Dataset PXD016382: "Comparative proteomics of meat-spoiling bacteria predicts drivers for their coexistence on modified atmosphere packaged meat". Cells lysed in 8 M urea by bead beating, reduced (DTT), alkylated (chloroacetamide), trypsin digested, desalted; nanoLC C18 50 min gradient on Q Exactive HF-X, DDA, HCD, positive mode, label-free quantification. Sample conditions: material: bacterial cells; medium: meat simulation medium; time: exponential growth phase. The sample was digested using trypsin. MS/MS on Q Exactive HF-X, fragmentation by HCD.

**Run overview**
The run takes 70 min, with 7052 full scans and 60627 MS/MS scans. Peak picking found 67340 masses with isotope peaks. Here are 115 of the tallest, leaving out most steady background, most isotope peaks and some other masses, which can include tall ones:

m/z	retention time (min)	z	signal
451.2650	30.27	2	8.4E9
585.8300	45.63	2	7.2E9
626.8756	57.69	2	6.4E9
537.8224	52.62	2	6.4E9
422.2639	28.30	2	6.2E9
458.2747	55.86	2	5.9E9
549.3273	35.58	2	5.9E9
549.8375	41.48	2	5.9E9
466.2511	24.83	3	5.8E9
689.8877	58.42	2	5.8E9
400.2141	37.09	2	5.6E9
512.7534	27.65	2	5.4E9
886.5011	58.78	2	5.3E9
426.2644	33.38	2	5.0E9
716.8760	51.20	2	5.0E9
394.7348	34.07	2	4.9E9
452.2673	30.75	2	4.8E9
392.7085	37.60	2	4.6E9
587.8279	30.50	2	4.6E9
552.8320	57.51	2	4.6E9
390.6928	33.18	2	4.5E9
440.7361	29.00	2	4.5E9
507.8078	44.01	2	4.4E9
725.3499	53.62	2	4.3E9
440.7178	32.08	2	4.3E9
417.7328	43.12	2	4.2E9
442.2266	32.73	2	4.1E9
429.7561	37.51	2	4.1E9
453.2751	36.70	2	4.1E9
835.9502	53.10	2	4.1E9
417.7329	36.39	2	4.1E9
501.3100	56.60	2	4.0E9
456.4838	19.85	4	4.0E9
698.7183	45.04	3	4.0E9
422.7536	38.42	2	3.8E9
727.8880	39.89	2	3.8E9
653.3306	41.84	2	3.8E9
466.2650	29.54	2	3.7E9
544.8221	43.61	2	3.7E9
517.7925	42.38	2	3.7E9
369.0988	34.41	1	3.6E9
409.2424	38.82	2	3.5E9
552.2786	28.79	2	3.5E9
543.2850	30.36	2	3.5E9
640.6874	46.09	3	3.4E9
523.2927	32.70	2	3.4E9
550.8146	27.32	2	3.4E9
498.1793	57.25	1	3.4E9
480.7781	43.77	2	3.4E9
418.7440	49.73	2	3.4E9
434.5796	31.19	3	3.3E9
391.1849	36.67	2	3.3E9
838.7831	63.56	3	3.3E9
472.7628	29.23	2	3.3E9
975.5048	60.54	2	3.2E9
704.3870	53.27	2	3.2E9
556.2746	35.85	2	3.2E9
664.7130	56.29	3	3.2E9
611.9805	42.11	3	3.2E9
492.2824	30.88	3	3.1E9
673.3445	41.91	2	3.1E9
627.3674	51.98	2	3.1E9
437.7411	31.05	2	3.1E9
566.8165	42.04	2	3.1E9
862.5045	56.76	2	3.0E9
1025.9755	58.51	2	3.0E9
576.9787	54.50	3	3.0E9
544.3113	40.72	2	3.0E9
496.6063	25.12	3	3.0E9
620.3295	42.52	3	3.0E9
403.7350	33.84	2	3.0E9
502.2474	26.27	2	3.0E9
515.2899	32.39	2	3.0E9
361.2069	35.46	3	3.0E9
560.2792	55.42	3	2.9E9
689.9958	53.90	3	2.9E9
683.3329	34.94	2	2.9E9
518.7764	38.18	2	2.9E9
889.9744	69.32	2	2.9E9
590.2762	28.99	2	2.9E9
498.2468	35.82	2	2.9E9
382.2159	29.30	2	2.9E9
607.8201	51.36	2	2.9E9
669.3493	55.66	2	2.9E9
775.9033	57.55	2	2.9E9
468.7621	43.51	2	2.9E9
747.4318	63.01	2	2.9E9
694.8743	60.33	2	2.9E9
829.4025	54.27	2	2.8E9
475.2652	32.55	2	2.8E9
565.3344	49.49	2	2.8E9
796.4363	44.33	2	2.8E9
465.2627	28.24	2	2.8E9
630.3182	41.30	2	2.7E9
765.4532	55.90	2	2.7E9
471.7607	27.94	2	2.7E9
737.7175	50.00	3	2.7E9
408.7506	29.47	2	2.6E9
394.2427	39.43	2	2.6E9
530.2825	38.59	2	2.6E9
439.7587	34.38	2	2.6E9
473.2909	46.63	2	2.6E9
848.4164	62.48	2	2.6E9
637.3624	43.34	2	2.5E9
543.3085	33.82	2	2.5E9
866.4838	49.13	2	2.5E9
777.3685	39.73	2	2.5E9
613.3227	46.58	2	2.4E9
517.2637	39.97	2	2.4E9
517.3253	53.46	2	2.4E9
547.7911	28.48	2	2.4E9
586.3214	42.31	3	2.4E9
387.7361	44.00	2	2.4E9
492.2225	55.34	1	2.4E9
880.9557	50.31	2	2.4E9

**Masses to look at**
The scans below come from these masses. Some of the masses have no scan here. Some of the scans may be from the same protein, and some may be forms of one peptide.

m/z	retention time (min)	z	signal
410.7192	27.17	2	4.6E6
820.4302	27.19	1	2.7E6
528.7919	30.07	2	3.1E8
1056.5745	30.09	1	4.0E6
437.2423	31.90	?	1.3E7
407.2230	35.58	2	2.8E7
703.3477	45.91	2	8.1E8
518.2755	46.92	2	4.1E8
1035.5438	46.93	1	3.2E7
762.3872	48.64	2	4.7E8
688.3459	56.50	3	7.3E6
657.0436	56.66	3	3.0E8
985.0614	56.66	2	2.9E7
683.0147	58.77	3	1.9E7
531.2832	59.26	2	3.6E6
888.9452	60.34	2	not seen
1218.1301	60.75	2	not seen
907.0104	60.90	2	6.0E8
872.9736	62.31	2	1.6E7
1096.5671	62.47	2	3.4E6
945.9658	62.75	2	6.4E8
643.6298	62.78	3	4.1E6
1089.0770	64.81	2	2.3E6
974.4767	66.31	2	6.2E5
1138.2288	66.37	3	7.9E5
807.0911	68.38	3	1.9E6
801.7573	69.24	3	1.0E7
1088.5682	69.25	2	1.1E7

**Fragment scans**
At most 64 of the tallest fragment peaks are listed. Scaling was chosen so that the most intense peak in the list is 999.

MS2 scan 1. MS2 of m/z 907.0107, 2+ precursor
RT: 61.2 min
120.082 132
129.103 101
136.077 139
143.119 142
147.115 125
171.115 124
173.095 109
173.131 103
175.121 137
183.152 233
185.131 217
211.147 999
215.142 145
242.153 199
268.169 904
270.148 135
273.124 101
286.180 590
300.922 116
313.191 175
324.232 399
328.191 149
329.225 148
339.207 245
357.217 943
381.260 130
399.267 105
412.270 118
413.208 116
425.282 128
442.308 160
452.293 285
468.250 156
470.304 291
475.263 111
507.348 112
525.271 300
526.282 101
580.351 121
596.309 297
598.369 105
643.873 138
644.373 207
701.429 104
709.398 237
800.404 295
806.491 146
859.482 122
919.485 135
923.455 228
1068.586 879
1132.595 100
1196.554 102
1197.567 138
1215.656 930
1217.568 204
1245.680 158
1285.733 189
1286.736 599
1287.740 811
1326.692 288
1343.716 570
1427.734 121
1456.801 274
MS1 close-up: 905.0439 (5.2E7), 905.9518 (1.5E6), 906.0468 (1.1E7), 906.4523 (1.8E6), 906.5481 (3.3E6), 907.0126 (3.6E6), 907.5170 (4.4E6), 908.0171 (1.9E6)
Proposed peptides:
1. ATLALQFYPVLAGSAYK	very strong, 99%
Source protein: Elongation factor G (fusA, A0AB35FZQ1)
Explained peaks:
147.115,y1
468.250,y4
525.271,y5
596.309,y6
709.398,y7
1068.586,y10
1215.656,y11
1343.716,y12
1456.801,y13
173.095,b2
286.180,b3
357.217,b4
470.304,b5
598.369,b6
129.103,y1-H2O
526.282,y10-NH3 2+
1326.692,y12-NH3
268.169,b3-H2O
339.207,b4-H2O
452.293,b5-H2O
580.351,b6-H2O
329.225,a4
442.308,a5
185.131,internal-LA
215.142,internal-TL
242.153,internal-LQ
313.191,internal-ALQ
399.267,internal-TLAL
120.082,imm F
136.077,imm Y

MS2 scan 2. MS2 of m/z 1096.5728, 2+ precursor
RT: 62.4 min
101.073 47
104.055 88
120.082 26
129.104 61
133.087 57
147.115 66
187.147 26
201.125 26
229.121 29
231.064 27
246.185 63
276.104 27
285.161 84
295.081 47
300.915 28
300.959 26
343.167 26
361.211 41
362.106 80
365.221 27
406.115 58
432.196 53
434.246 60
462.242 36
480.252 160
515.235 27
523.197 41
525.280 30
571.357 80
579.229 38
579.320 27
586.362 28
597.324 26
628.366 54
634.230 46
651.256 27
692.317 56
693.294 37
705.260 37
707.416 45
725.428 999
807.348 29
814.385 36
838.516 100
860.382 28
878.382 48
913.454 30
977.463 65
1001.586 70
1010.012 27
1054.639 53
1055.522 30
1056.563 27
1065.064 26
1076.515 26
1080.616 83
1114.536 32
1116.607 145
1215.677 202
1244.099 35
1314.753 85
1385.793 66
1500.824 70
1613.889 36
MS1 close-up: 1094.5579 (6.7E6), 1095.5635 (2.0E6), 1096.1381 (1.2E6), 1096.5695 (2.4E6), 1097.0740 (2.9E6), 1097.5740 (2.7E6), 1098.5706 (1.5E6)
Proposed peptides:
1. GVQM[+15.9949]M[+15.9949]LDAVVDYLPGPLDVK	strong, 90%
Source protein: Elongation factor G (fusA, A0AB35FZQ1)
Explained peaks:
147.115,y1
246.185,y2
361.211,y3
571.357,y5
628.366,y6
725.428,y7
838.516,y8
1001.586,y9
1116.607,y10
1215.677,y11
1314.753,y12
1385.793,y13
1500.824,y14
1613.889,y15
285.161,b3
432.196,b4
579.229,b5
692.317,b6
807.348,b7
878.382,b8
977.463,b9
1076.515,b10
707.416,y7-H2O
1010.012,y18-NH3 2+
515.235,b5-CH4SO
814.385,b8-CH4SO
860.382,b8-H2O
913.454,b9-CH4SO
129.104,a2
201.125,internal-LD-CO
229.121,internal-LD
276.104,internal-QM[+15.9949]
295.081,internal-M[+15.9949]M[+15.9949]
365.221,internal-LPGP
480.252,internal-PGPLD
523.197,internal-M[+15.9949]M[+15.9949]LD
579.320,internal-PGPLDV
101.073,imm Q
104.055,imm M

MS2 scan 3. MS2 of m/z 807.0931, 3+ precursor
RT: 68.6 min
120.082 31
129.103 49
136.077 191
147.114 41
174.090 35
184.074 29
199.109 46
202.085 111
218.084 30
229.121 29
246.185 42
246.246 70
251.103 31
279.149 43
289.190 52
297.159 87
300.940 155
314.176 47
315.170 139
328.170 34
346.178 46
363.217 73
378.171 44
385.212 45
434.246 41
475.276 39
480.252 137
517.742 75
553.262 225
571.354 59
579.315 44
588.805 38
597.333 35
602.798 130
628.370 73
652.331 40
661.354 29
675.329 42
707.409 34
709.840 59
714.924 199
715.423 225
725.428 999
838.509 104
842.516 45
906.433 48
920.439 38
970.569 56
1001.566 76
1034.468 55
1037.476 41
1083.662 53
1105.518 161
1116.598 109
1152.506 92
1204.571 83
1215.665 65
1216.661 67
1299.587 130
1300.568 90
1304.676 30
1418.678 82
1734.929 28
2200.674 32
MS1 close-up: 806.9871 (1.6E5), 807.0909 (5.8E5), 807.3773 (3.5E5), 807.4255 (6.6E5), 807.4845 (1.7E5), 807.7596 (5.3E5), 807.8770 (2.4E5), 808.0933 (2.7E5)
Relative to scan 2, the neutral mass is about 227.13 Da heavier. Shared peaks include that scan's y2, y5, y6, y7, y8, y9, y10 and y11. Shifted by that mass: scan 2's b7 to 1034.468 (b9 here), b8 to 1105.518 (b10 here), b9 to 1204.571 (b11 here).
Proposed peptides:
1. DKGVQM[+15.9949]MLDAVVDYLPGPLDVK	strong, 90%
2. DKGVQMM[+15.9949]LDAVVDYLPGPLDVK	very weak, 10%
These differ only in where the modification sits.
Source protein: Elongation factor G (fusA, A0AB35FZQ1)
Explained peaks, assuming the first:
147.114,y1
246.185,y2
571.354,y5
628.370,y6
725.428,y7
363.217,y7 2+
838.509,y8
1001.566,y9
1116.598,y10
1215.665,y11
675.329,b6
1034.468,b9
517.742,b9 2+
1105.518,b10
553.262,b10 2+
1204.571,b11
602.798,b11 2+
652.331,b12 2+
1418.678,b13
709.840,b13 2+
129.103,y1-H2O
707.409,y7-H2O
229.121,internal-LD
314.176,internal-VVD
378.171,internal-VDY
385.212,internal-DAVV
480.252,internal-PGPLD
136.077,imm Y
1216.661,y11 iso1

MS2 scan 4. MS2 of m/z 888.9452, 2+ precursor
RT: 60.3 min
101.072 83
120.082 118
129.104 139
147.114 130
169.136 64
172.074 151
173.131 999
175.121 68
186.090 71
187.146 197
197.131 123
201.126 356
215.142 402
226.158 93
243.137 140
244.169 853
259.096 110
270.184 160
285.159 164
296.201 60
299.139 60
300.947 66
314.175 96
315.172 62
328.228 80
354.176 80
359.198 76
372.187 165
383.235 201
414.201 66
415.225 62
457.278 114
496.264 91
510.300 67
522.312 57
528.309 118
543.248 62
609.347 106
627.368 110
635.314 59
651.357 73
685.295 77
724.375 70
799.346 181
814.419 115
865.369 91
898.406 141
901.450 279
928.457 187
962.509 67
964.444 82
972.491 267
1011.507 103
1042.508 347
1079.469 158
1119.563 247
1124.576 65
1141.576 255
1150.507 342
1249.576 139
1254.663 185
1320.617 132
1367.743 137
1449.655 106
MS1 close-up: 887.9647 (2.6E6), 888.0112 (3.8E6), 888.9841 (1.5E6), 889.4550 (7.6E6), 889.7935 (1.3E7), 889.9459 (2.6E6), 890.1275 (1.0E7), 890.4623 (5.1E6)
Proposed peptides:
1. TLIEAVADVDDDLMEK	very strong, 99%
Source protein: Elongation factor G (fusA, A0AB35FZQ1)
Explained peaks:
147.114,y1
635.314,y5
865.369,y7
964.444,y8
1079.469,y9
1150.507,y10
1249.576,y11
1320.617,y12
1449.655,y13
215.142,b2
328.228,b3
528.309,b5
129.104,y1-H2O
197.131,b2-H2O
510.300,b5-H2O
187.146,a2
314.175,internal-IEA

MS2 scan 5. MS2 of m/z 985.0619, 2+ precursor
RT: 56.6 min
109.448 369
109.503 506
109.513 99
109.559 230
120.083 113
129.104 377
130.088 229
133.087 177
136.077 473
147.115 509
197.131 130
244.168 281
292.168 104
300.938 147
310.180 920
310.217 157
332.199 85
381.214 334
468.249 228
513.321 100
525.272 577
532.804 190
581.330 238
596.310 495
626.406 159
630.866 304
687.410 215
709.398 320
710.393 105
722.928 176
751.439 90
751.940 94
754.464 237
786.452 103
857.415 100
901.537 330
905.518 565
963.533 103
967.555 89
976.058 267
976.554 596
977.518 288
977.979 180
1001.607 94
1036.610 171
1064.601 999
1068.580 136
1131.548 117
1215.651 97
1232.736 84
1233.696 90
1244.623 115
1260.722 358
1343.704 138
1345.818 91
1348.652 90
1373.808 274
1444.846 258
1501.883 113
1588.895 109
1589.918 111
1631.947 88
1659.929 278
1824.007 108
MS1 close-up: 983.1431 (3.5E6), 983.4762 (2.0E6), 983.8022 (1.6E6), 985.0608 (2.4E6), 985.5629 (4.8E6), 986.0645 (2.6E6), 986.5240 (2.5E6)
Against scan 1, the neutral mass is about 156.10 Da heavier. Recurring here: that scan's y1, y4, y5, y6, y7, y10, y11 and y12. Moved by the same mass: scan 1's b4 to 513.321 (b5 here), b5 to 626.406 (b6 here), b6 to 754.464 (b7 here).
Proposed peptides:
1. RATLALQFYPVLAGSAYK	very strong, 99%
Source protein: Elongation factor G (fusA, A0AB35FZQ1)
Explained peaks:
147.115,y1
310.180,y2
381.214,y3
468.249,y4
525.272,y5
596.310,y6
709.398,y7
905.518,y9
1068.580,y10
1215.651,y11
1343.704,y12
513.321,b5
626.406,b6
754.464,b7
901.537,b8
1064.601,b9
532.804,b9 2+
581.330,b10 2+
1260.722,b11
630.866,b11 2+
1373.808,b12
687.410,b12 2+
1444.846,b13
722.928,b13 2+
1501.883,b14
751.439,b14 2+
1588.895,b15
1659.929,b16
129.104,y1-H2O
130.088,y1-NH3
292.168,y2-H2O
1036.610,a9
1345.818,a12
1631.947,a16
976.058,prec-H2O 2+
976.554,prec-NH3 2+
197.131,internal-PV
310.217,internal-PVL
120.083,imm F
136.077,imm Y
751.940,b14 2+ iso1

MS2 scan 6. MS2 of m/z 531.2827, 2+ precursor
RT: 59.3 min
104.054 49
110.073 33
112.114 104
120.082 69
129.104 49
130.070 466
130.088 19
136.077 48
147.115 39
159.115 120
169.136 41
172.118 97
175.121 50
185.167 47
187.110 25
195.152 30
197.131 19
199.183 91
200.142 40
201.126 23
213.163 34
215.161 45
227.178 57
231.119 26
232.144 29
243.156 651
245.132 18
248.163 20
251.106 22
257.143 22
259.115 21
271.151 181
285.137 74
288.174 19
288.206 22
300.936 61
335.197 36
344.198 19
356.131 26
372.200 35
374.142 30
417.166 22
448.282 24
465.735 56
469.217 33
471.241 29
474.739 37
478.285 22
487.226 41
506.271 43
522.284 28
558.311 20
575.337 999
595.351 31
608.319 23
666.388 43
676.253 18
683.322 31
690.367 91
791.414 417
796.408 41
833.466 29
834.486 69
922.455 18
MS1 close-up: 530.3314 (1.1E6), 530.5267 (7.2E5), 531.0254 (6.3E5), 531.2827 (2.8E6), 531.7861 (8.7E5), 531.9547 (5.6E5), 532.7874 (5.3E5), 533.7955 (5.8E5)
Proposed peptides:
1. [+26.0157]-IMTDPFVGR	strong, 85%
2. none of these	very weak, 15%
Source protein: Elongation factor G (fusA, A0AB35FZQ1)
Explained peaks:
175.121,y1
232.144,y2
478.285,y4
575.337,y5
288.174,y5 2+
690.367,y6
791.414,y7
922.455,y8
271.151,b2
372.200,b3
487.226,b4
558.311,y5-NH3
469.217,b4-H2O
112.114,a1
243.156,a2
245.132,internal-PF
344.198,internal-PFV
104.054,imm M
120.082,imm F

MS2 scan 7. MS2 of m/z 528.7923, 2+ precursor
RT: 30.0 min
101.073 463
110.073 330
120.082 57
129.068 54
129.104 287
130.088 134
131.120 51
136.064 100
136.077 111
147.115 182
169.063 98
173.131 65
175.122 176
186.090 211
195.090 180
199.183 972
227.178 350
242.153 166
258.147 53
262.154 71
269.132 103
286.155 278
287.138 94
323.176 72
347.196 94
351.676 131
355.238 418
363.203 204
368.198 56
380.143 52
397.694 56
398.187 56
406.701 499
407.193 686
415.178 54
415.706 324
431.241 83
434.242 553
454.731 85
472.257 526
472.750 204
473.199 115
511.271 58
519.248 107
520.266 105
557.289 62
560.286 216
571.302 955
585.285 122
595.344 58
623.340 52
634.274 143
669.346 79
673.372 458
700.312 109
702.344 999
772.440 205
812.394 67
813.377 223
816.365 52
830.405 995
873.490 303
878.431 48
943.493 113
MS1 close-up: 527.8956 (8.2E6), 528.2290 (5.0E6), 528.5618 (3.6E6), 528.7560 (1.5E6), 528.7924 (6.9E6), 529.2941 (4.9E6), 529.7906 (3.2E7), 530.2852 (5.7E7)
Proposed peptides:
1. LLQMHATSR	very strong, 99%
Source protein: Elongation factor G (fusA, A0AB35FZQ1)
Explained peaks:
175.122,y1
262.154,y2
363.203,y3
434.242,y4
571.302,y5
286.155,y5 2+
702.344,y6
351.676,y6 2+
830.405,y7
415.706,y7 2+
943.493,y8
227.178,b2
355.238,b3
623.340,b5
812.394,y7-H2O
813.377,y7-NH3
406.701,y7-H2O 2+
407.193,y7-NH3 2+
199.183,a2
595.344,a5
242.153,internal-LQ
101.073,imm Q
110.073,imm H
Further peaks fit a co-eluting peptide: HGGYGLDTM[+15.9949]DGDAEK (3+), giving y1 147.115, b2 195.090, y3 347.196, b4 415.178, y5 519.248, b6 585.285, y6 634.274, b7 700.312

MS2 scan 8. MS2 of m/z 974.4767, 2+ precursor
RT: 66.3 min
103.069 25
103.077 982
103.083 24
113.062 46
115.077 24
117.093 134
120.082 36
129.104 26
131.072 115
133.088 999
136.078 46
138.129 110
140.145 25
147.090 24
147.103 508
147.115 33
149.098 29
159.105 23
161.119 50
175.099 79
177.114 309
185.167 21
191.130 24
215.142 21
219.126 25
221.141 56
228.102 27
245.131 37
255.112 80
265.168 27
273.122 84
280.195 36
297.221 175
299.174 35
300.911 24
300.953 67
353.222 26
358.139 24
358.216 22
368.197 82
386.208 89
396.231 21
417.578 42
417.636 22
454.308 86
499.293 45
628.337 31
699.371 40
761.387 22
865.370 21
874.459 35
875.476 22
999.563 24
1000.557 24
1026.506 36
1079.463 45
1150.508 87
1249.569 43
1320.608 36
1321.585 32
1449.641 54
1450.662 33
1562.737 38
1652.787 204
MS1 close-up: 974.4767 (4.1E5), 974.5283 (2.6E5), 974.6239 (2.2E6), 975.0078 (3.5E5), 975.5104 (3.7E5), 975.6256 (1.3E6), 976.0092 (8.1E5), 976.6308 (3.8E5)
Proposed peptides:
1. [+57.0215]-NTLIEAVADVDDDLMEK	very weak, 35%
2. none of these	moderate, 65%
Source protein: Elongation factor G (fusA, A0AB35FZQ1), if the peptide is right
Explained peaks:
147.115,y1
865.370,y7
1079.463,y9
1150.508,y10
1249.569,y11
1320.608,y12
1449.641,y13
1562.737,y14
273.122,b2
386.208,b3
499.293,b4
628.337,b5
699.371,b6
129.104,y1-H2O
255.112,b2-H2O
368.197,b3-H2O
245.131,a2
358.216,a3

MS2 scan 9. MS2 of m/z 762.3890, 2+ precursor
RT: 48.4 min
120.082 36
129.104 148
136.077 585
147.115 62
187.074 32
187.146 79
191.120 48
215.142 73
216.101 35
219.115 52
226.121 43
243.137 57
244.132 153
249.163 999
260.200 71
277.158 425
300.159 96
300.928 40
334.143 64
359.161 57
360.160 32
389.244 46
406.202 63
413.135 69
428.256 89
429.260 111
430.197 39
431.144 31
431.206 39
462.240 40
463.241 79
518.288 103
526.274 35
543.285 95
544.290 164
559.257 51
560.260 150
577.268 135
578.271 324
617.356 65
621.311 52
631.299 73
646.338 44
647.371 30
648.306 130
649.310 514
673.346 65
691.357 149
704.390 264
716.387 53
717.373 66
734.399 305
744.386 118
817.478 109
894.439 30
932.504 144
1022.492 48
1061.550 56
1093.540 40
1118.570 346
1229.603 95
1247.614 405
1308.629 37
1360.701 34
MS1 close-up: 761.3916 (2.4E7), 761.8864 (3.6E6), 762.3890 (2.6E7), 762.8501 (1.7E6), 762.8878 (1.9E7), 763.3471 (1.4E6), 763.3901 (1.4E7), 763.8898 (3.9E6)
Proposed peptides:
1. YLEGEDISVEELK	very strong, 99%
Source protein: Elongation factor G (fusA, A0AB35FZQ1)
Explained peaks:
147.115,y1
260.200,y2
389.244,y3
518.288,y4
617.356,y5
704.390,y6
817.478,y7
932.504,y8
1061.550,y9
1118.570,y10
1247.614,y11
1360.701,y12
277.158,b2
406.202,b3
129.104,y1-H2O
1229.603,y11-H2O
249.163,a2
187.074,internal-EG
215.142,internal-LE-CO
243.137,internal-LE
300.159,internal-LEG
431.144,internal-EGED
136.077,imm Y

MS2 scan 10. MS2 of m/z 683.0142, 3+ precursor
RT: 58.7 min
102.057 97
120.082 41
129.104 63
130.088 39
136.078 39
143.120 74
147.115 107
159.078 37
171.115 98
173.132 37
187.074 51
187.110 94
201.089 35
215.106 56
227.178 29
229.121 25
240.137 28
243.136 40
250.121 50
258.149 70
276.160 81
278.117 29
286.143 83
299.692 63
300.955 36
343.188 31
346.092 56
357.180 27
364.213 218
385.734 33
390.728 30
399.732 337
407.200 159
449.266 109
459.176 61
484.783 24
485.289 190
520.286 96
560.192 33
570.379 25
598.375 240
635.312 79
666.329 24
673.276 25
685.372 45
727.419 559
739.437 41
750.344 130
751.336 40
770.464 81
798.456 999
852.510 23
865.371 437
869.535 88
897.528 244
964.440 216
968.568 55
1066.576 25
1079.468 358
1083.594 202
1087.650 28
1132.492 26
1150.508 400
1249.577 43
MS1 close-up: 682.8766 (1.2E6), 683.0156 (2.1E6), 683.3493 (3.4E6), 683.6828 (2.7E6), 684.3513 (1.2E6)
Compared with scan 4, this peptide measures about 270.14 Da heavier. Recurring here: scan 4's y1, y5, y7, y8, y9, y10 and y11. Moved by the same mass: that scan's b2 to 485.289 (b4 here), b3 to 598.375 (b5 here), b5 to 798.456 (b7 here).
Proposed peptides:
1. RNTLIEAVADVDDDLMEK	very strong, 99%
Source protein: Elongation factor G (fusA, A0AB35FZQ1)
Explained peaks:
147.115,y1
276.160,y2
407.200,y3
520.286,y4
635.312,y5
750.344,y6
865.371,y7
964.440,y8
1079.468,y9
1150.508,y10
1249.577,y11
485.289,b4
598.375,b5
299.692,b5 2+
727.419,b6
364.213,b6 2+
798.456,b7
399.732,b7 2+
897.528,b8
449.266,b8 2+
968.568,b9
484.783,b9 2+
1083.594,b10
129.104,y1-H2O
130.088,y1-NH3
258.149,y2-H2O
1132.492,y10-H2O
390.728,b7-H2O 2+
570.379,a5
770.464,a7
869.535,a8
143.120,internal-AV-CO
159.078,internal-AD-CO
171.115,internal-AV
187.074,internal-AD
187.110,internal-DV-CO
201.089,internal-EA
215.106,internal-DV
227.178,internal-LI
229.121,internal-DL
243.136,internal-IE
286.143,internal-VAD
346.092,internal-DDD
357.180,internal-AVAD
459.176,internal-DDDL
102.057,imm E

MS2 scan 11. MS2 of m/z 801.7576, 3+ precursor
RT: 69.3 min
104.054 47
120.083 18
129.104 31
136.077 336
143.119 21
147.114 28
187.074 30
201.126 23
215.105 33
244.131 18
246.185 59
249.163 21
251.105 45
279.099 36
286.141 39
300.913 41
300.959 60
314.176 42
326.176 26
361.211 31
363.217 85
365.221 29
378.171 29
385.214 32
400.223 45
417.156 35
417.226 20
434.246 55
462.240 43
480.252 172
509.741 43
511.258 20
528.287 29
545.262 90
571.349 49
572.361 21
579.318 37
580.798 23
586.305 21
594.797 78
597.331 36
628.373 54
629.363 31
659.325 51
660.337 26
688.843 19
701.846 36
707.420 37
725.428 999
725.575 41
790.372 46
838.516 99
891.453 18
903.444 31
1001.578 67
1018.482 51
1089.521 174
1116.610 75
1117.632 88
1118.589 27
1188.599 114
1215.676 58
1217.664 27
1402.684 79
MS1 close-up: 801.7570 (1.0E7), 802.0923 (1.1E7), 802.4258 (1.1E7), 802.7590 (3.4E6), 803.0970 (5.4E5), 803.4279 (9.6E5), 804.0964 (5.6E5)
Against scan 3, the neutral mass is about 16.01 Da lighter. Shared peaks include scan 3's y5, y6, y7, y7 2+, y8, y9, y10 and y11. Shifted by that mass, divided by the ion's charge: scan 3's b6 to 659.325, b9 to 1018.482, b9 2+ to 509.741, b10 to 1089.521, b10 2+ to 545.262.
Proposed peptides:
1. DKGVQMMLDAVVDYLPGPLDVK	very strong, 99%
Source protein: Elongation factor G (fusA, A0AB35FZQ1)
Explained peaks:
147.114,y1
246.185,y2
361.211,y3
571.349,y5
628.373,y6
725.428,y7
363.217,y7 2+
838.516,y8
1001.578,y9
1116.610,y10
1215.676,y11
244.131,b2
400.223,b4
528.287,b5
659.325,b6
790.372,b7
903.444,b8
1018.482,b9
509.741,b9 2+
1089.521,b10
545.262,b10 2+
1188.599,b11
594.797,b11 2+
1402.684,b13
701.846,b13 2+
129.104,y1-H2O
707.420,y7-H2O
511.258,b5-NH3
187.074,internal-DA
215.105,internal-VD
251.105,internal-DY-CO
279.099,internal-DY
286.141,internal-DAV
314.176,internal-VVD
326.176,internal-PLD
365.221,internal-LPGP
378.171,internal-VDY
385.214,internal-DAVV
480.252,internal-PGPLD
579.318,internal-PGPLDV
104.054,imm M
136.077,imm Y

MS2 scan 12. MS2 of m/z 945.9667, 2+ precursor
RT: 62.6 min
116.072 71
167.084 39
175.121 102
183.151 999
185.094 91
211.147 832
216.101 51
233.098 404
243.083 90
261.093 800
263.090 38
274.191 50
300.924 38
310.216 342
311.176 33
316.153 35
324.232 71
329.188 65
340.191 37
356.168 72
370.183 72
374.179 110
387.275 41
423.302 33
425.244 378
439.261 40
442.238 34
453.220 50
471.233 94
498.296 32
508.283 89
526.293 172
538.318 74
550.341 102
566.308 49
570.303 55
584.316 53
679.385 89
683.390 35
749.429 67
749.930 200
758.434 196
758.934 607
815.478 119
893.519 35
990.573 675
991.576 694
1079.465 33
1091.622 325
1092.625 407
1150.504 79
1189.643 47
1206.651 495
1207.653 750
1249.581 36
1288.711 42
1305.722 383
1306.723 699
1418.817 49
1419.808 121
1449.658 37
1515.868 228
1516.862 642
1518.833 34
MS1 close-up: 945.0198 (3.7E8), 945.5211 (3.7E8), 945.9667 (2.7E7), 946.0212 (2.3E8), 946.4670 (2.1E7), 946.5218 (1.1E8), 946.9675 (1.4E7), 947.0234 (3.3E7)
Relative to scan 4, the neutral mass is about 114.04 Da heavier. Shared peaks include that scan's y9, y10, y11 and y13. Shifted by that mass: scan 4's b2 to 329.188 (b3 here).
Proposed peptides:
1. NTLIEAVADVDDDLMEK	strong, 90%
Source protein: Elongation factor G (fusA, A0AB35FZQ1)
Explained peaks:
1079.465,y9
1150.504,y10
1249.581,y11
1449.658,y13
216.101,b2
329.188,b3
311.176,b3-H2O
425.244,b4-NH3
Further peaks fit a co-eluting peptide: EMLPIVDTPTIEYIVR (2+), giving y1 175.121, b2 261.093, y2 274.191, b3 374.179, y3 387.275, b4 471.233, y4 550.341, b5 584.316, y5 679.385, b6 683.390, y7 893.519, y8 990.573, y9 1091.622, y10 1206.651, y11 1305.722, y13 1515.868

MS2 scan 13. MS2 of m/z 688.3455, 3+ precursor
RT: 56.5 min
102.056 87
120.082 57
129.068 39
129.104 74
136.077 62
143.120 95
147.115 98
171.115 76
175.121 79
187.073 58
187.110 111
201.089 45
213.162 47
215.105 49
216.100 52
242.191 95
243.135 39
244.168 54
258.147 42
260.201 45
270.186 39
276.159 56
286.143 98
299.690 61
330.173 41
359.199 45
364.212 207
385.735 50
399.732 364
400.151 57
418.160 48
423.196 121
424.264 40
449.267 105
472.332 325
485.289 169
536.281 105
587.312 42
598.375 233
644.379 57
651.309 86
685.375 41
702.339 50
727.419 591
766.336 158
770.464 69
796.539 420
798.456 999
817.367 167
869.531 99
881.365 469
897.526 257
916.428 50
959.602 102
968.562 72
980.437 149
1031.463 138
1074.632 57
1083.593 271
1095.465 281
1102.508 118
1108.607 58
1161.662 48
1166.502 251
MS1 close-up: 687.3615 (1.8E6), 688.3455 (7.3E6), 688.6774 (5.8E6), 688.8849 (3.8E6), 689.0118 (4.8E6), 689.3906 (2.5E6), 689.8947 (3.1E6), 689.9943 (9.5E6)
Relative to scan 10, this peptide measures about 15.99 Da heavier. Recurring here: that scan's b7, b7 2+, b8, b8 2+, b9, b10, y1 and y2. Shifted by that mass: scan 10's y3 to 423.196, y4 to 536.281, y5 to 651.309, y6 to 766.336, y7 to 881.365.
Proposed peptides:
1. RNTLIEAVADVDDDLM[+15.9949]EK	very strong, 99%
Source protein: Elongation factor G (fusA, A0AB35FZQ1)
Explained peaks:
147.115,y1
276.159,y2
423.196,y3
536.281,y4
651.309,y5
766.336,y6
881.365,y7
980.437,y8
1095.465,y9
1166.502,y10
485.289,b4
598.375,b5
299.690,b5 2+
727.419,b6
364.212,b6 2+
798.456,b7
399.732,b7 2+
897.526,b8
449.267,b8 2+
968.562,b9
1083.593,b10
129.104,y1-H2O
258.147,y2-H2O
359.199,y3-CH4SO
587.312,y5-CH4SO
702.339,y6-CH4SO
817.367,y7-CH4SO
1031.463,y9-CH4SO
1102.508,y10-CH4SO
770.464,a7
869.531,a8
143.120,internal-AV-CO
171.115,internal-AV
187.073,internal-AD
187.110,internal-DV-CO
201.089,internal-EA
215.105,internal-DV
243.135,internal-IE
286.143,internal-VAD
102.056,imm E
Further peaks fit a co-eluting peptide: AGSSDYPLNVILK (2+), giving b2 129.068, b3 216.100, y2 260.201, b5 418.160, y7 796.539, y8 959.602, y9 1074.632, y10 1161.662

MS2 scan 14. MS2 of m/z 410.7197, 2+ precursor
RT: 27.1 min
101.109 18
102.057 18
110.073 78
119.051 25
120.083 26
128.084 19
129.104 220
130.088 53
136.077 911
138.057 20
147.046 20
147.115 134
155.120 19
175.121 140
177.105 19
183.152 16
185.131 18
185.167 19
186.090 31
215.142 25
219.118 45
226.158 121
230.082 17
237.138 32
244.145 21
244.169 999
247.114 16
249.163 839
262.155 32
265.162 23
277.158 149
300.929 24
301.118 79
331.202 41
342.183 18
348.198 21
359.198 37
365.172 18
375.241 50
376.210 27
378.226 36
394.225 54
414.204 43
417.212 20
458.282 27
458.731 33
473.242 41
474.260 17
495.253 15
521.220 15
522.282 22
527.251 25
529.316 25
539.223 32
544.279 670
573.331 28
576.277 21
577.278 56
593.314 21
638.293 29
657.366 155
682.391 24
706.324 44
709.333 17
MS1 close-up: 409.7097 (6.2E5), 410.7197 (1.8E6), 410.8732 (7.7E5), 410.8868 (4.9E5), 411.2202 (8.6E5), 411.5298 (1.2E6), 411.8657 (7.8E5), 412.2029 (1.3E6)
Proposed peptides:
1. YIANDPK	very strong, 99%
Source protein: Elongation factor G (fusA, A0AB35FZQ1)
Explained peaks:
147.115,y1
244.169,y2
359.198,y3
473.242,y4
544.279,y5
657.366,y6
277.158,b2
348.198,b3
129.104,y1-H2O
130.088,y1-NH3
226.158,y2-H2O
527.251,y5-NH3
249.163,a2
185.131,internal-IA
186.090,internal-AN
230.082,internal-ND
301.118,internal-AND
414.204,internal-IAND
101.109,imm K
136.077,imm Y

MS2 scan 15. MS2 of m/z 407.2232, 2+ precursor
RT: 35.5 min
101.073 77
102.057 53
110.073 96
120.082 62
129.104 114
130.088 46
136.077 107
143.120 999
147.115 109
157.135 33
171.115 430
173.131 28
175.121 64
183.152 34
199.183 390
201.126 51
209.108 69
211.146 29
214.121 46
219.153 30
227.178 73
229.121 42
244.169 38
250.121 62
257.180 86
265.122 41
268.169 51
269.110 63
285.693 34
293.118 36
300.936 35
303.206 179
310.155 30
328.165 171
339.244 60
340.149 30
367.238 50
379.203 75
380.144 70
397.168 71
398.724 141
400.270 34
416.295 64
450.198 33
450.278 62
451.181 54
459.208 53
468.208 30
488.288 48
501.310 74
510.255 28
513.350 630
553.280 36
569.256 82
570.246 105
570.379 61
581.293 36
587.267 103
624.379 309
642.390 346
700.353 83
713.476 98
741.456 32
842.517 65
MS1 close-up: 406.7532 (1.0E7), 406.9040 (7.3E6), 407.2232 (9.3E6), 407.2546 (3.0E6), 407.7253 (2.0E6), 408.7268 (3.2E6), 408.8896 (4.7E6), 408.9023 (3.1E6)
Relative to scan 7, the neutral mass is about 243.14 Da lighter. Recurring here: that scan's b2. Moved by the same mass: scan 7's y5 to 328.165 (y3 here), y6 to 459.208 (y4 here), y7 to 587.267 (y5 here), y8 to 700.353 (y6 here).
Proposed peptides:
1. LLQMHAT	moderate, 70%
2. none of these	very weak, 30%
Source protein: Elongation factor G (fusA, A0AB35FZQ1), if the peptide is right
Explained peaks:
328.165,y3
459.208,y4
587.267,y5
700.353,y6
227.178,b2
102.057,y1-H2O
310.155,y3-H2O
569.256,y5-H2O
570.246,y5-NH3
199.183,a2
101.073,imm Q
110.073,imm H

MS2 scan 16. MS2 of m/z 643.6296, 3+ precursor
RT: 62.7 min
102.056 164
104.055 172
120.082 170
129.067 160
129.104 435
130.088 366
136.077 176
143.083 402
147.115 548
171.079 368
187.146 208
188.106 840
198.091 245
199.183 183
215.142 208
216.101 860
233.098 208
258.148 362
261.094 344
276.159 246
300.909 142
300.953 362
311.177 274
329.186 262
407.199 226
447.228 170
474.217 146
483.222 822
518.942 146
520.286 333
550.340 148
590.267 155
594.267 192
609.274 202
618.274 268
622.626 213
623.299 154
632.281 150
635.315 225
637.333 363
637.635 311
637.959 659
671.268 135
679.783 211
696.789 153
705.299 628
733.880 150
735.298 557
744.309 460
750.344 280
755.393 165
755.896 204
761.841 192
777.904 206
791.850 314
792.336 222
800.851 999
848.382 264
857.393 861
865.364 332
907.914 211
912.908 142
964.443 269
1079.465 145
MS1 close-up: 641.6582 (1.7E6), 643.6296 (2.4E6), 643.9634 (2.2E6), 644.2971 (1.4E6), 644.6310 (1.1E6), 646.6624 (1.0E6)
Against scan 10, this peptide measures about 118.15 Da lighter. Shared peaks include that scan's y1, y2, y3, y4, y5, y6, y7 and y8.
Proposed peptides:
1. NTLIEAVADVDDDLMEK with a calcium ion in place of two protons (+37.947 Da) (unlocalised)	strong, 90%
Source protein: Elongation factor G (fusA, A0AB35FZQ1)
Explained peaks:
147.115,y1
276.159,y2
407.199,y3
520.286,y4
635.315,y5
750.344,y6
865.364,y7
964.443,y8
679.783,y12 2+
744.309,y13 2+
800.851,y14 2+
857.393,y15 2+
907.914,y16 2+
216.101,b2
329.186,b3
129.104,y1-H2O
130.088,y1-NH3
258.148,y2-H2O
671.268,y12-NH3 2+
735.298,y13-H2O 2+
791.850,y14-H2O 2+
792.336,y14-NH3 2+
848.382,y15-H2O 2+
198.091,b2-H2O
311.177,b3-H2O
188.106,a2
637.959,prec-NH3 3+
187.146,internal-TL-CO
215.142,internal-TL
233.098,internal-ME-CO
261.094,internal-ME
102.056,imm E
104.055,imm M

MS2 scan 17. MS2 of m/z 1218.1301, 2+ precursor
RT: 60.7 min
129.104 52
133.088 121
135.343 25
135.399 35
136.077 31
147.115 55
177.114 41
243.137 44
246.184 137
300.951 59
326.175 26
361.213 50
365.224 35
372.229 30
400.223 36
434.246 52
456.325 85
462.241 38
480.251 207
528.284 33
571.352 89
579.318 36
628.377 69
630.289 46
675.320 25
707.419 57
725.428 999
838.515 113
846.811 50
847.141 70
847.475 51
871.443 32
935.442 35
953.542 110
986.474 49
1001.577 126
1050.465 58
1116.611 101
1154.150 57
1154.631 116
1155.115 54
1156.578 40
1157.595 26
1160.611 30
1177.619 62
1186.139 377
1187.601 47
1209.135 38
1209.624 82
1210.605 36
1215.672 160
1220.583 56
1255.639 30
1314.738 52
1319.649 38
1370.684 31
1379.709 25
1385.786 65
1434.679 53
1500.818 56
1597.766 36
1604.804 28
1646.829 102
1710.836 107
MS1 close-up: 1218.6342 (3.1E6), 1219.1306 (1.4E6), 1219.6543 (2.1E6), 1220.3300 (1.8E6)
Relative to scan 3, this peptide measures about 15.99 Da heavier. The peaks in common include scan 3's y2, y5, y6, y7, y8, y9, y10 and y11. Shifted by that mass: scan 3's b9 to 1050.465, b11 to 1220.583, b13 to 1434.679.
Proposed peptides:
1. DKGVQM[+15.9949]M[+15.9949]LDAVVDYLPGPLDVK	very strong, 99%
Source protein: Elongation factor G (fusA, A0AB35FZQ1)
Explained peaks:
147.115,y1
246.184,y2
361.213,y3
571.352,y5
628.377,y6
725.428,y7
838.515,y8
1001.577,y9
1116.611,y10
1215.672,y11
1314.738,y12
1385.786,y13
1500.818,y14
1160.611,y21 2+
400.223,b4
528.284,b5
675.320,b6
935.442,b8
1050.465,b9
1220.583,b11
1319.649,b12
1434.679,b13
1597.766,b14
1710.836,b15
129.104,y1-H2O
707.419,y7-H2O
871.443,b8-CH4SO
986.474,b9-CH4SO
1156.578,b11-CH4SO
1370.684,b13-CH4SO
1646.829,b15-CH4SO
372.229,a4
1209.135,prec-H2O 2+
1209.624,prec-NH3 2+
326.175,internal-PLD
365.224,internal-LPGP
480.251,internal-PGPLD
579.318,internal-PGPLDV
136.077,imm Y

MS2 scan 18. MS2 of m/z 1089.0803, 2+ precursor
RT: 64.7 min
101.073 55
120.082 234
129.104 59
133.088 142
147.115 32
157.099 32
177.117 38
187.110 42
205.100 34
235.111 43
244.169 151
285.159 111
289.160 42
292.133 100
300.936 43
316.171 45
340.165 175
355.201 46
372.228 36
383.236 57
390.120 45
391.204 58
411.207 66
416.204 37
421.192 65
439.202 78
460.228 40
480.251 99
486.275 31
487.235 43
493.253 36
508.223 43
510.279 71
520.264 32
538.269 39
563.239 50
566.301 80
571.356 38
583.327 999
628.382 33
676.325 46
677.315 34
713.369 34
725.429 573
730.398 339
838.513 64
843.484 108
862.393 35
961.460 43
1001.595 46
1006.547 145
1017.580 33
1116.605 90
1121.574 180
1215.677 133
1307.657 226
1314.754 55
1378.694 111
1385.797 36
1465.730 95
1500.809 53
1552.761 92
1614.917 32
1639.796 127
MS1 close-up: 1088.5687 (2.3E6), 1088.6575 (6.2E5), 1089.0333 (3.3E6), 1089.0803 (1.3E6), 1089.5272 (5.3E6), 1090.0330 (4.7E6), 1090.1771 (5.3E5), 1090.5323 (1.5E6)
Proposed peptides:
1. GVQMM[+15.9949]LDAVVDYLPGPLDVK as its M+1 isotope	strong, 85%
2. none of these	very weak, 15%
Source protein: Elongation factor G (fusA, A0AB35FZQ1)
Explained peaks:
147.115,y1
571.356,y5
725.429,y7
838.513,y8
1116.605,y10
1215.677,y11
1314.754,y12
1385.797,y13
1500.809,y14
157.099,b2
285.159,b3
416.204,b4
563.239,b5
676.325,b6
862.393,b8
961.460,b9
129.104,a2
480.251,internal-PGPLD
101.073,imm Q

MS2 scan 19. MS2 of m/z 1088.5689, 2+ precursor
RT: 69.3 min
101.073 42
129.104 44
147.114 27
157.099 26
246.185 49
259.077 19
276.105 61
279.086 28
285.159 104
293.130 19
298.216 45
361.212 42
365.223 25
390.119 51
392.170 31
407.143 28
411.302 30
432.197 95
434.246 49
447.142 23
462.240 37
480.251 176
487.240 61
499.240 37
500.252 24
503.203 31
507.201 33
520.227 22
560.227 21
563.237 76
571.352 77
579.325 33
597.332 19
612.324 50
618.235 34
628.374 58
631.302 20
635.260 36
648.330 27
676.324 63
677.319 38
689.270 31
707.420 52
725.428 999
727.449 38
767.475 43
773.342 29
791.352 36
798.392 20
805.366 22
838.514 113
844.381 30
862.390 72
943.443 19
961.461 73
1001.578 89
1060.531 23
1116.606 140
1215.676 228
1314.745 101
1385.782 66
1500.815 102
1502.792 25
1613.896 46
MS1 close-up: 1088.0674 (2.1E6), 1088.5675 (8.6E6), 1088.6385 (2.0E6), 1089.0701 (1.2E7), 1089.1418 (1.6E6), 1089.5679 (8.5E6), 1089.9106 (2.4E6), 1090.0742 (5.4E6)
Compared with scan 2, this peptide measures about 16.01 Da lighter. Recurring here: scan 2's y8, y9, y10, y11, y12, y13, y14 and y15. Moved by the same mass: that scan's b6 to 676.324, b7 to 791.352, b8 to 862.390, b9 to 961.461, b10 to 1060.531.
Proposed peptides:
1. GVQM[+15.9949]MLDAVVDYLPGPLDVK	strong, 95%
Source protein: Elongation factor G (fusA, A0AB35FZQ1)
Explained peaks:
147.114,y1
246.185,y2
361.212,y3
571.352,y5
628.374,y6
725.428,y7
838.514,y8
1001.578,y9
1116.606,y10
1215.676,y11
1314.745,y12
1385.782,y13
1500.815,y14
1613.896,y15
157.099,b2
285.159,b3
432.197,b4
563.237,b5
676.324,b6
791.352,b7
862.390,b8
961.461,b9
1060.531,b10
707.420,y7-H2O
499.240,b5-CH4SO
612.324,b6-CH4SO
773.342,b7-H2O
798.392,b8-CH4SO
844.381,b8-H2O
943.443,b9-H2O
129.104,a2
648.330,a6
276.105,internal-QM[+15.9949]
279.086,internal-M[+15.9949]M
365.223,internal-LPGP
392.170,internal-M[+15.9949]ML
480.251,internal-PGPLD
507.201,internal-M[+15.9949]MLD
579.325,internal-PGPLDV
101.073,imm Q

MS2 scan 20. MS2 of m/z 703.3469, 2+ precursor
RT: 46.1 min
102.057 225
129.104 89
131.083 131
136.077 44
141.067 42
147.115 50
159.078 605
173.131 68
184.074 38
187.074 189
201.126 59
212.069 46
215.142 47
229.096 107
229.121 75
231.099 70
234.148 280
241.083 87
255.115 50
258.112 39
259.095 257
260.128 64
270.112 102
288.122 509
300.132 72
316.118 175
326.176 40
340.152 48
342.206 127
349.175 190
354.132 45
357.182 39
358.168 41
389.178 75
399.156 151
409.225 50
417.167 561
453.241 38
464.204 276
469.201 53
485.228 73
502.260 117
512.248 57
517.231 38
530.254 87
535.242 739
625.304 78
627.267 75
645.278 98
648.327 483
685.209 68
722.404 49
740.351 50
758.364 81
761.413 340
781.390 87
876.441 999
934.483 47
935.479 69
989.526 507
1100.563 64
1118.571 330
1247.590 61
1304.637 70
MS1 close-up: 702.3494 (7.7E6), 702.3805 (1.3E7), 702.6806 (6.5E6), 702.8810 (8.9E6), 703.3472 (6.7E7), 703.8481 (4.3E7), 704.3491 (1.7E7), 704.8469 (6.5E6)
Proposed peptides:
1. TGEEIDLIADDSK	very strong, 99%
Source protein: Elongation factor G (fusA, A0AB35FZQ1)
Explained peaks:
147.115,y1
234.148,y2
349.175,y3
464.204,y4
535.242,y5
648.327,y6
761.413,y7
876.441,y8
989.526,y9
1118.571,y10
1304.637,y12
159.078,b2
288.122,b3
417.167,b4
530.254,b5
645.278,b6
758.364,b7
129.104,y1-H2O
517.231,y5-H2O
1100.563,y10-H2O
141.067,b2-H2O
270.112,b3-H2O
399.156,b4-H2O
627.267,b6-H2O
740.351,b7-H2O
131.083,a2
260.128,a3
502.260,a5
187.074,internal-GE
201.126,internal-ID-CO
229.121,internal-ID
231.099,internal-EE-CO
241.083,internal-EE-H2O
259.095,internal-EE
316.118,internal-GEE
340.152,internal-EID-H2O
342.206,internal-IDL
358.168,internal-EID
102.057,imm E

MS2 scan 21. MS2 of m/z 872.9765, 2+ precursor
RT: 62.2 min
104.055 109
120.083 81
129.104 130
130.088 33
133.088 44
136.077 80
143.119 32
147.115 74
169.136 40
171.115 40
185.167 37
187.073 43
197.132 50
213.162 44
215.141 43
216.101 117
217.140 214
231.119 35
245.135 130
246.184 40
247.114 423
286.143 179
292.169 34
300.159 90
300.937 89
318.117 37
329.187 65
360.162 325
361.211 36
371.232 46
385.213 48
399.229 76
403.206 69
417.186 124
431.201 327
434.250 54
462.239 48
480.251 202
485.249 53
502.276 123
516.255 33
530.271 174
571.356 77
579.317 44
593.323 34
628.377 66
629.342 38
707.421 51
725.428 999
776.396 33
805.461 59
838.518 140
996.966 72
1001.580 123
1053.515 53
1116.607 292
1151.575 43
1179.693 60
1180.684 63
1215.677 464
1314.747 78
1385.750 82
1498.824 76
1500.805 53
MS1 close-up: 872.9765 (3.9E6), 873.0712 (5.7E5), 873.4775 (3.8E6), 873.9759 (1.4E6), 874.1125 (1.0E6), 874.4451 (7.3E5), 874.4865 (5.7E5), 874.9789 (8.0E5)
Relative to scan 11, this peptide measures about 658.31 Da lighter. Recurring here: scan 11's y3, y5, y6, y7, y8, y9, y10 and y11. Shifted by that mass: that scan's b8 to 245.135 (b2 here), b9 to 360.162 (b3 here), b10 to 431.201 (b4 here).
Proposed peptides:
1. MLDAVVDYLPGPLDVK	very strong, 99%
Source protein: Elongation factor G (fusA, A0AB35FZQ1)
Explained peaks:
147.115,y1
246.184,y2
361.211,y3
571.356,y5
628.377,y6
725.428,y7
838.518,y8
1001.580,y9
1116.607,y10
1215.677,y11
1314.747,y12
1500.805,y14
245.135,b2
360.162,b3
431.201,b4
530.271,b5
629.342,b6
129.104,y1-H2O
130.088,y1-NH3
707.421,y7-H2O
217.140,a2
403.206,a4
502.276,a5
143.119,internal-AV-CO
171.115,internal-AV
187.073,internal-DA
286.143,internal-DAV
300.159,internal-LDA
385.213,internal-DAVV
399.229,internal-LDAV
480.251,internal-PGPLD
579.317,internal-PGPLDV
104.055,imm M
136.077,imm Y

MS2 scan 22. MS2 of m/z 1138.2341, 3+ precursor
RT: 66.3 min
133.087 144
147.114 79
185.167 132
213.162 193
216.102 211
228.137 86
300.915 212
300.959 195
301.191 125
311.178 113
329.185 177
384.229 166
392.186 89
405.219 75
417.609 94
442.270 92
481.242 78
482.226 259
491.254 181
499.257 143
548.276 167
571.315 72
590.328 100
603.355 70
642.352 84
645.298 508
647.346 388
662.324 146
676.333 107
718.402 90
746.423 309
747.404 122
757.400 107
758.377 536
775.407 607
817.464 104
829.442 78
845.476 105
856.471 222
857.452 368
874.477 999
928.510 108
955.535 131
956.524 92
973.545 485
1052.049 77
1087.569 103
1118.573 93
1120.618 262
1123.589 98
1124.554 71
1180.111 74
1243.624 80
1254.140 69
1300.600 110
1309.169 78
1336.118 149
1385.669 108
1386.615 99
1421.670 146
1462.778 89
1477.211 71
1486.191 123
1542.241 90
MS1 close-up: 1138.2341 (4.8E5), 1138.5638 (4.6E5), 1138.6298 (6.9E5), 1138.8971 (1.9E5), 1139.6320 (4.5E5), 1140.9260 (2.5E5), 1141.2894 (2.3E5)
Proposed peptides:
1. NTLIEAVADVDDDLM[+15.9949]EKYLEGEDISVEELK as its M+1 isotope	strong, 90%
Source protein: Elongation factor G (fusA, A0AB35FZQ1)
Explained peaks:
147.114,y1
817.464,y7
1118.573,y10
1300.600,y22 2+
1336.118,y23 2+
1385.669,y24 2+
1542.241,y27 2+
216.102,b2
329.185,b3
442.270,b4
571.315,b5
642.352,b6
1477.211,y26-NH3 2+
311.178,b3-H2O
1123.589,b11-H2O
1124.554,b11-NH3
301.191,a3

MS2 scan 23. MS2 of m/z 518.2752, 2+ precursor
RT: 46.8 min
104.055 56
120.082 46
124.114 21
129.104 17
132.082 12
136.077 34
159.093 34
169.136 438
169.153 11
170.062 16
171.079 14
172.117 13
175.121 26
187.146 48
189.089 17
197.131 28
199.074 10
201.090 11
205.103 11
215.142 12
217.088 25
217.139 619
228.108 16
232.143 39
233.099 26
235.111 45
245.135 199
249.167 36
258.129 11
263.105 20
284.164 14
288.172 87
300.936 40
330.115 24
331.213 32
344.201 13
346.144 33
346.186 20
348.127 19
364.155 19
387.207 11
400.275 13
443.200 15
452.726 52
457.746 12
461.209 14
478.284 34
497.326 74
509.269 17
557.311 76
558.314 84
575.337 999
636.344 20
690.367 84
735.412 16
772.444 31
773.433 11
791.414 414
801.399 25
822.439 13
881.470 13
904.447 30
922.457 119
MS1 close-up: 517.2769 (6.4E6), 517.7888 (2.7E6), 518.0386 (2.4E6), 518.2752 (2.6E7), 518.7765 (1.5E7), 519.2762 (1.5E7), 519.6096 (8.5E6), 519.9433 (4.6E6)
Against scan 6, this peptide measures about 26.01 Da lighter. Shared peaks include scan 6's y1, y2, y4, y5, y5 2+, y6, y7 and y8. Moved by the same mass: that scan's b2 to 245.135, b3 to 346.186, b4 to 461.209.
Proposed peptides:
1. IMTDPFVGR	very strong, 99%
Source protein: Elongation factor G (fusA, A0AB35FZQ1)
Explained peaks:
175.121,y1
232.143,y2
331.213,y3
478.284,y4
575.337,y5
288.172,y5 2+
690.367,y6
791.414,y7
922.457,y8
245.135,b2
346.186,b3
461.209,b4
558.314,y5-NH3
387.207,y7-H2O 2+
904.447,y8-H2O
452.726,y8-H2O 2+
443.200,b4-H2O
217.139,a2
509.269,prec-H2O 2+
205.103,internal-MT-CO
233.099,internal-MT
330.115,internal-MTD-H2O
344.201,internal-PFV
348.127,internal-MTD
104.055,imm M
120.082,imm F

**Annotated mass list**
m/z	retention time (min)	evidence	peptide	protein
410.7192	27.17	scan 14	YIANDPK	fusA
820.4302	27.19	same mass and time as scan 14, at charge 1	YIANDPK	fusA
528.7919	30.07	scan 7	LLQMHATSR	fusA
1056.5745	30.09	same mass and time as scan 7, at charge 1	LLQMHATSR	fusA
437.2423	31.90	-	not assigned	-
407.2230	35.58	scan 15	LLQMHAT (uncertain)	fusA, if the peptide is right
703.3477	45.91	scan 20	TGEEIDLIADDSK	fusA
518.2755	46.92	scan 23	IMTDPFVGR	fusA
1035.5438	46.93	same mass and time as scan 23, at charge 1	IMTDPFVGR	fusA
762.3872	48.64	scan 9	YLEGEDISVEELK	fusA
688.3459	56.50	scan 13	RNTLIEAVADVDDDLM[+15.9949]EK	fusA
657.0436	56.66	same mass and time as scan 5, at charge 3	RATLALQFYPVLAGSAYK	fusA
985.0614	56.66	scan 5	RATLALQFYPVLAGSAYK	fusA
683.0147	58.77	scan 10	RNTLIEAVADVDDDLMEK	fusA
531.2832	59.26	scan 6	[+26.0157]-IMTDPFVGR	fusA
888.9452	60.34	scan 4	TLIEAVADVDDDLMEK	fusA
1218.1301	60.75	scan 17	DKGVQM[+15.9949]M[+15.9949]LDAVVDYLPGPLDVK	fusA
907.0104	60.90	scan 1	ATLALQFYPVLAGSAYK	fusA
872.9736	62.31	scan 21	MLDAVVDYLPGPLDVK	fusA
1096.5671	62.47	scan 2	GVQM[+15.9949]M[+15.9949]LDAVVDYLPGPLDVK	fusA
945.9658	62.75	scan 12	NTLIEAVADVDDDLMEK	fusA
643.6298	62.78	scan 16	NTLIEAVADVDDDLMEK and a calcium ion in place of two protons (+37.947 Da), position not fixed by the fragments	fusA
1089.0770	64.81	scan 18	GVQMM[+15.9949]LDAVVDYLPGPLDVK as its M+1 isotope	fusA
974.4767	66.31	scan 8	[+57.0215]-NTLIEAVADVDDDLMEK (only a guess)	fusA, if the peptide is right
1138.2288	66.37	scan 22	NTLIEAVADVDDDLM[+15.9949]EKYLEGEDISVEELK as its M+1 isotope	fusA
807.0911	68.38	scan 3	DKGVQM[+15.9949]MLDAVVDYLPGPLDVK (site uncertain)	fusA
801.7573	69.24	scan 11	DKGVQMMLDAVVDYLPGPLDVK	fusA
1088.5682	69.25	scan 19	GVQM[+15.9949]MLDAVVDYLPGPLDVK	fusA

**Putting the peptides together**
- Scans 1, 2, 3, 4, 5, 6, 7, 9, 10, 11, 12, 13, 14, 16, 17, 18, 19, 20, 21, 22 and 23: 14 peptides of Elongation factor G (fusA, A0AB35FZQ1). These scans cover residues 221-251, 256-295, 297-316, 325-333 and 364-372 of its 703 residues. Scans 8 and 15 may belong here too.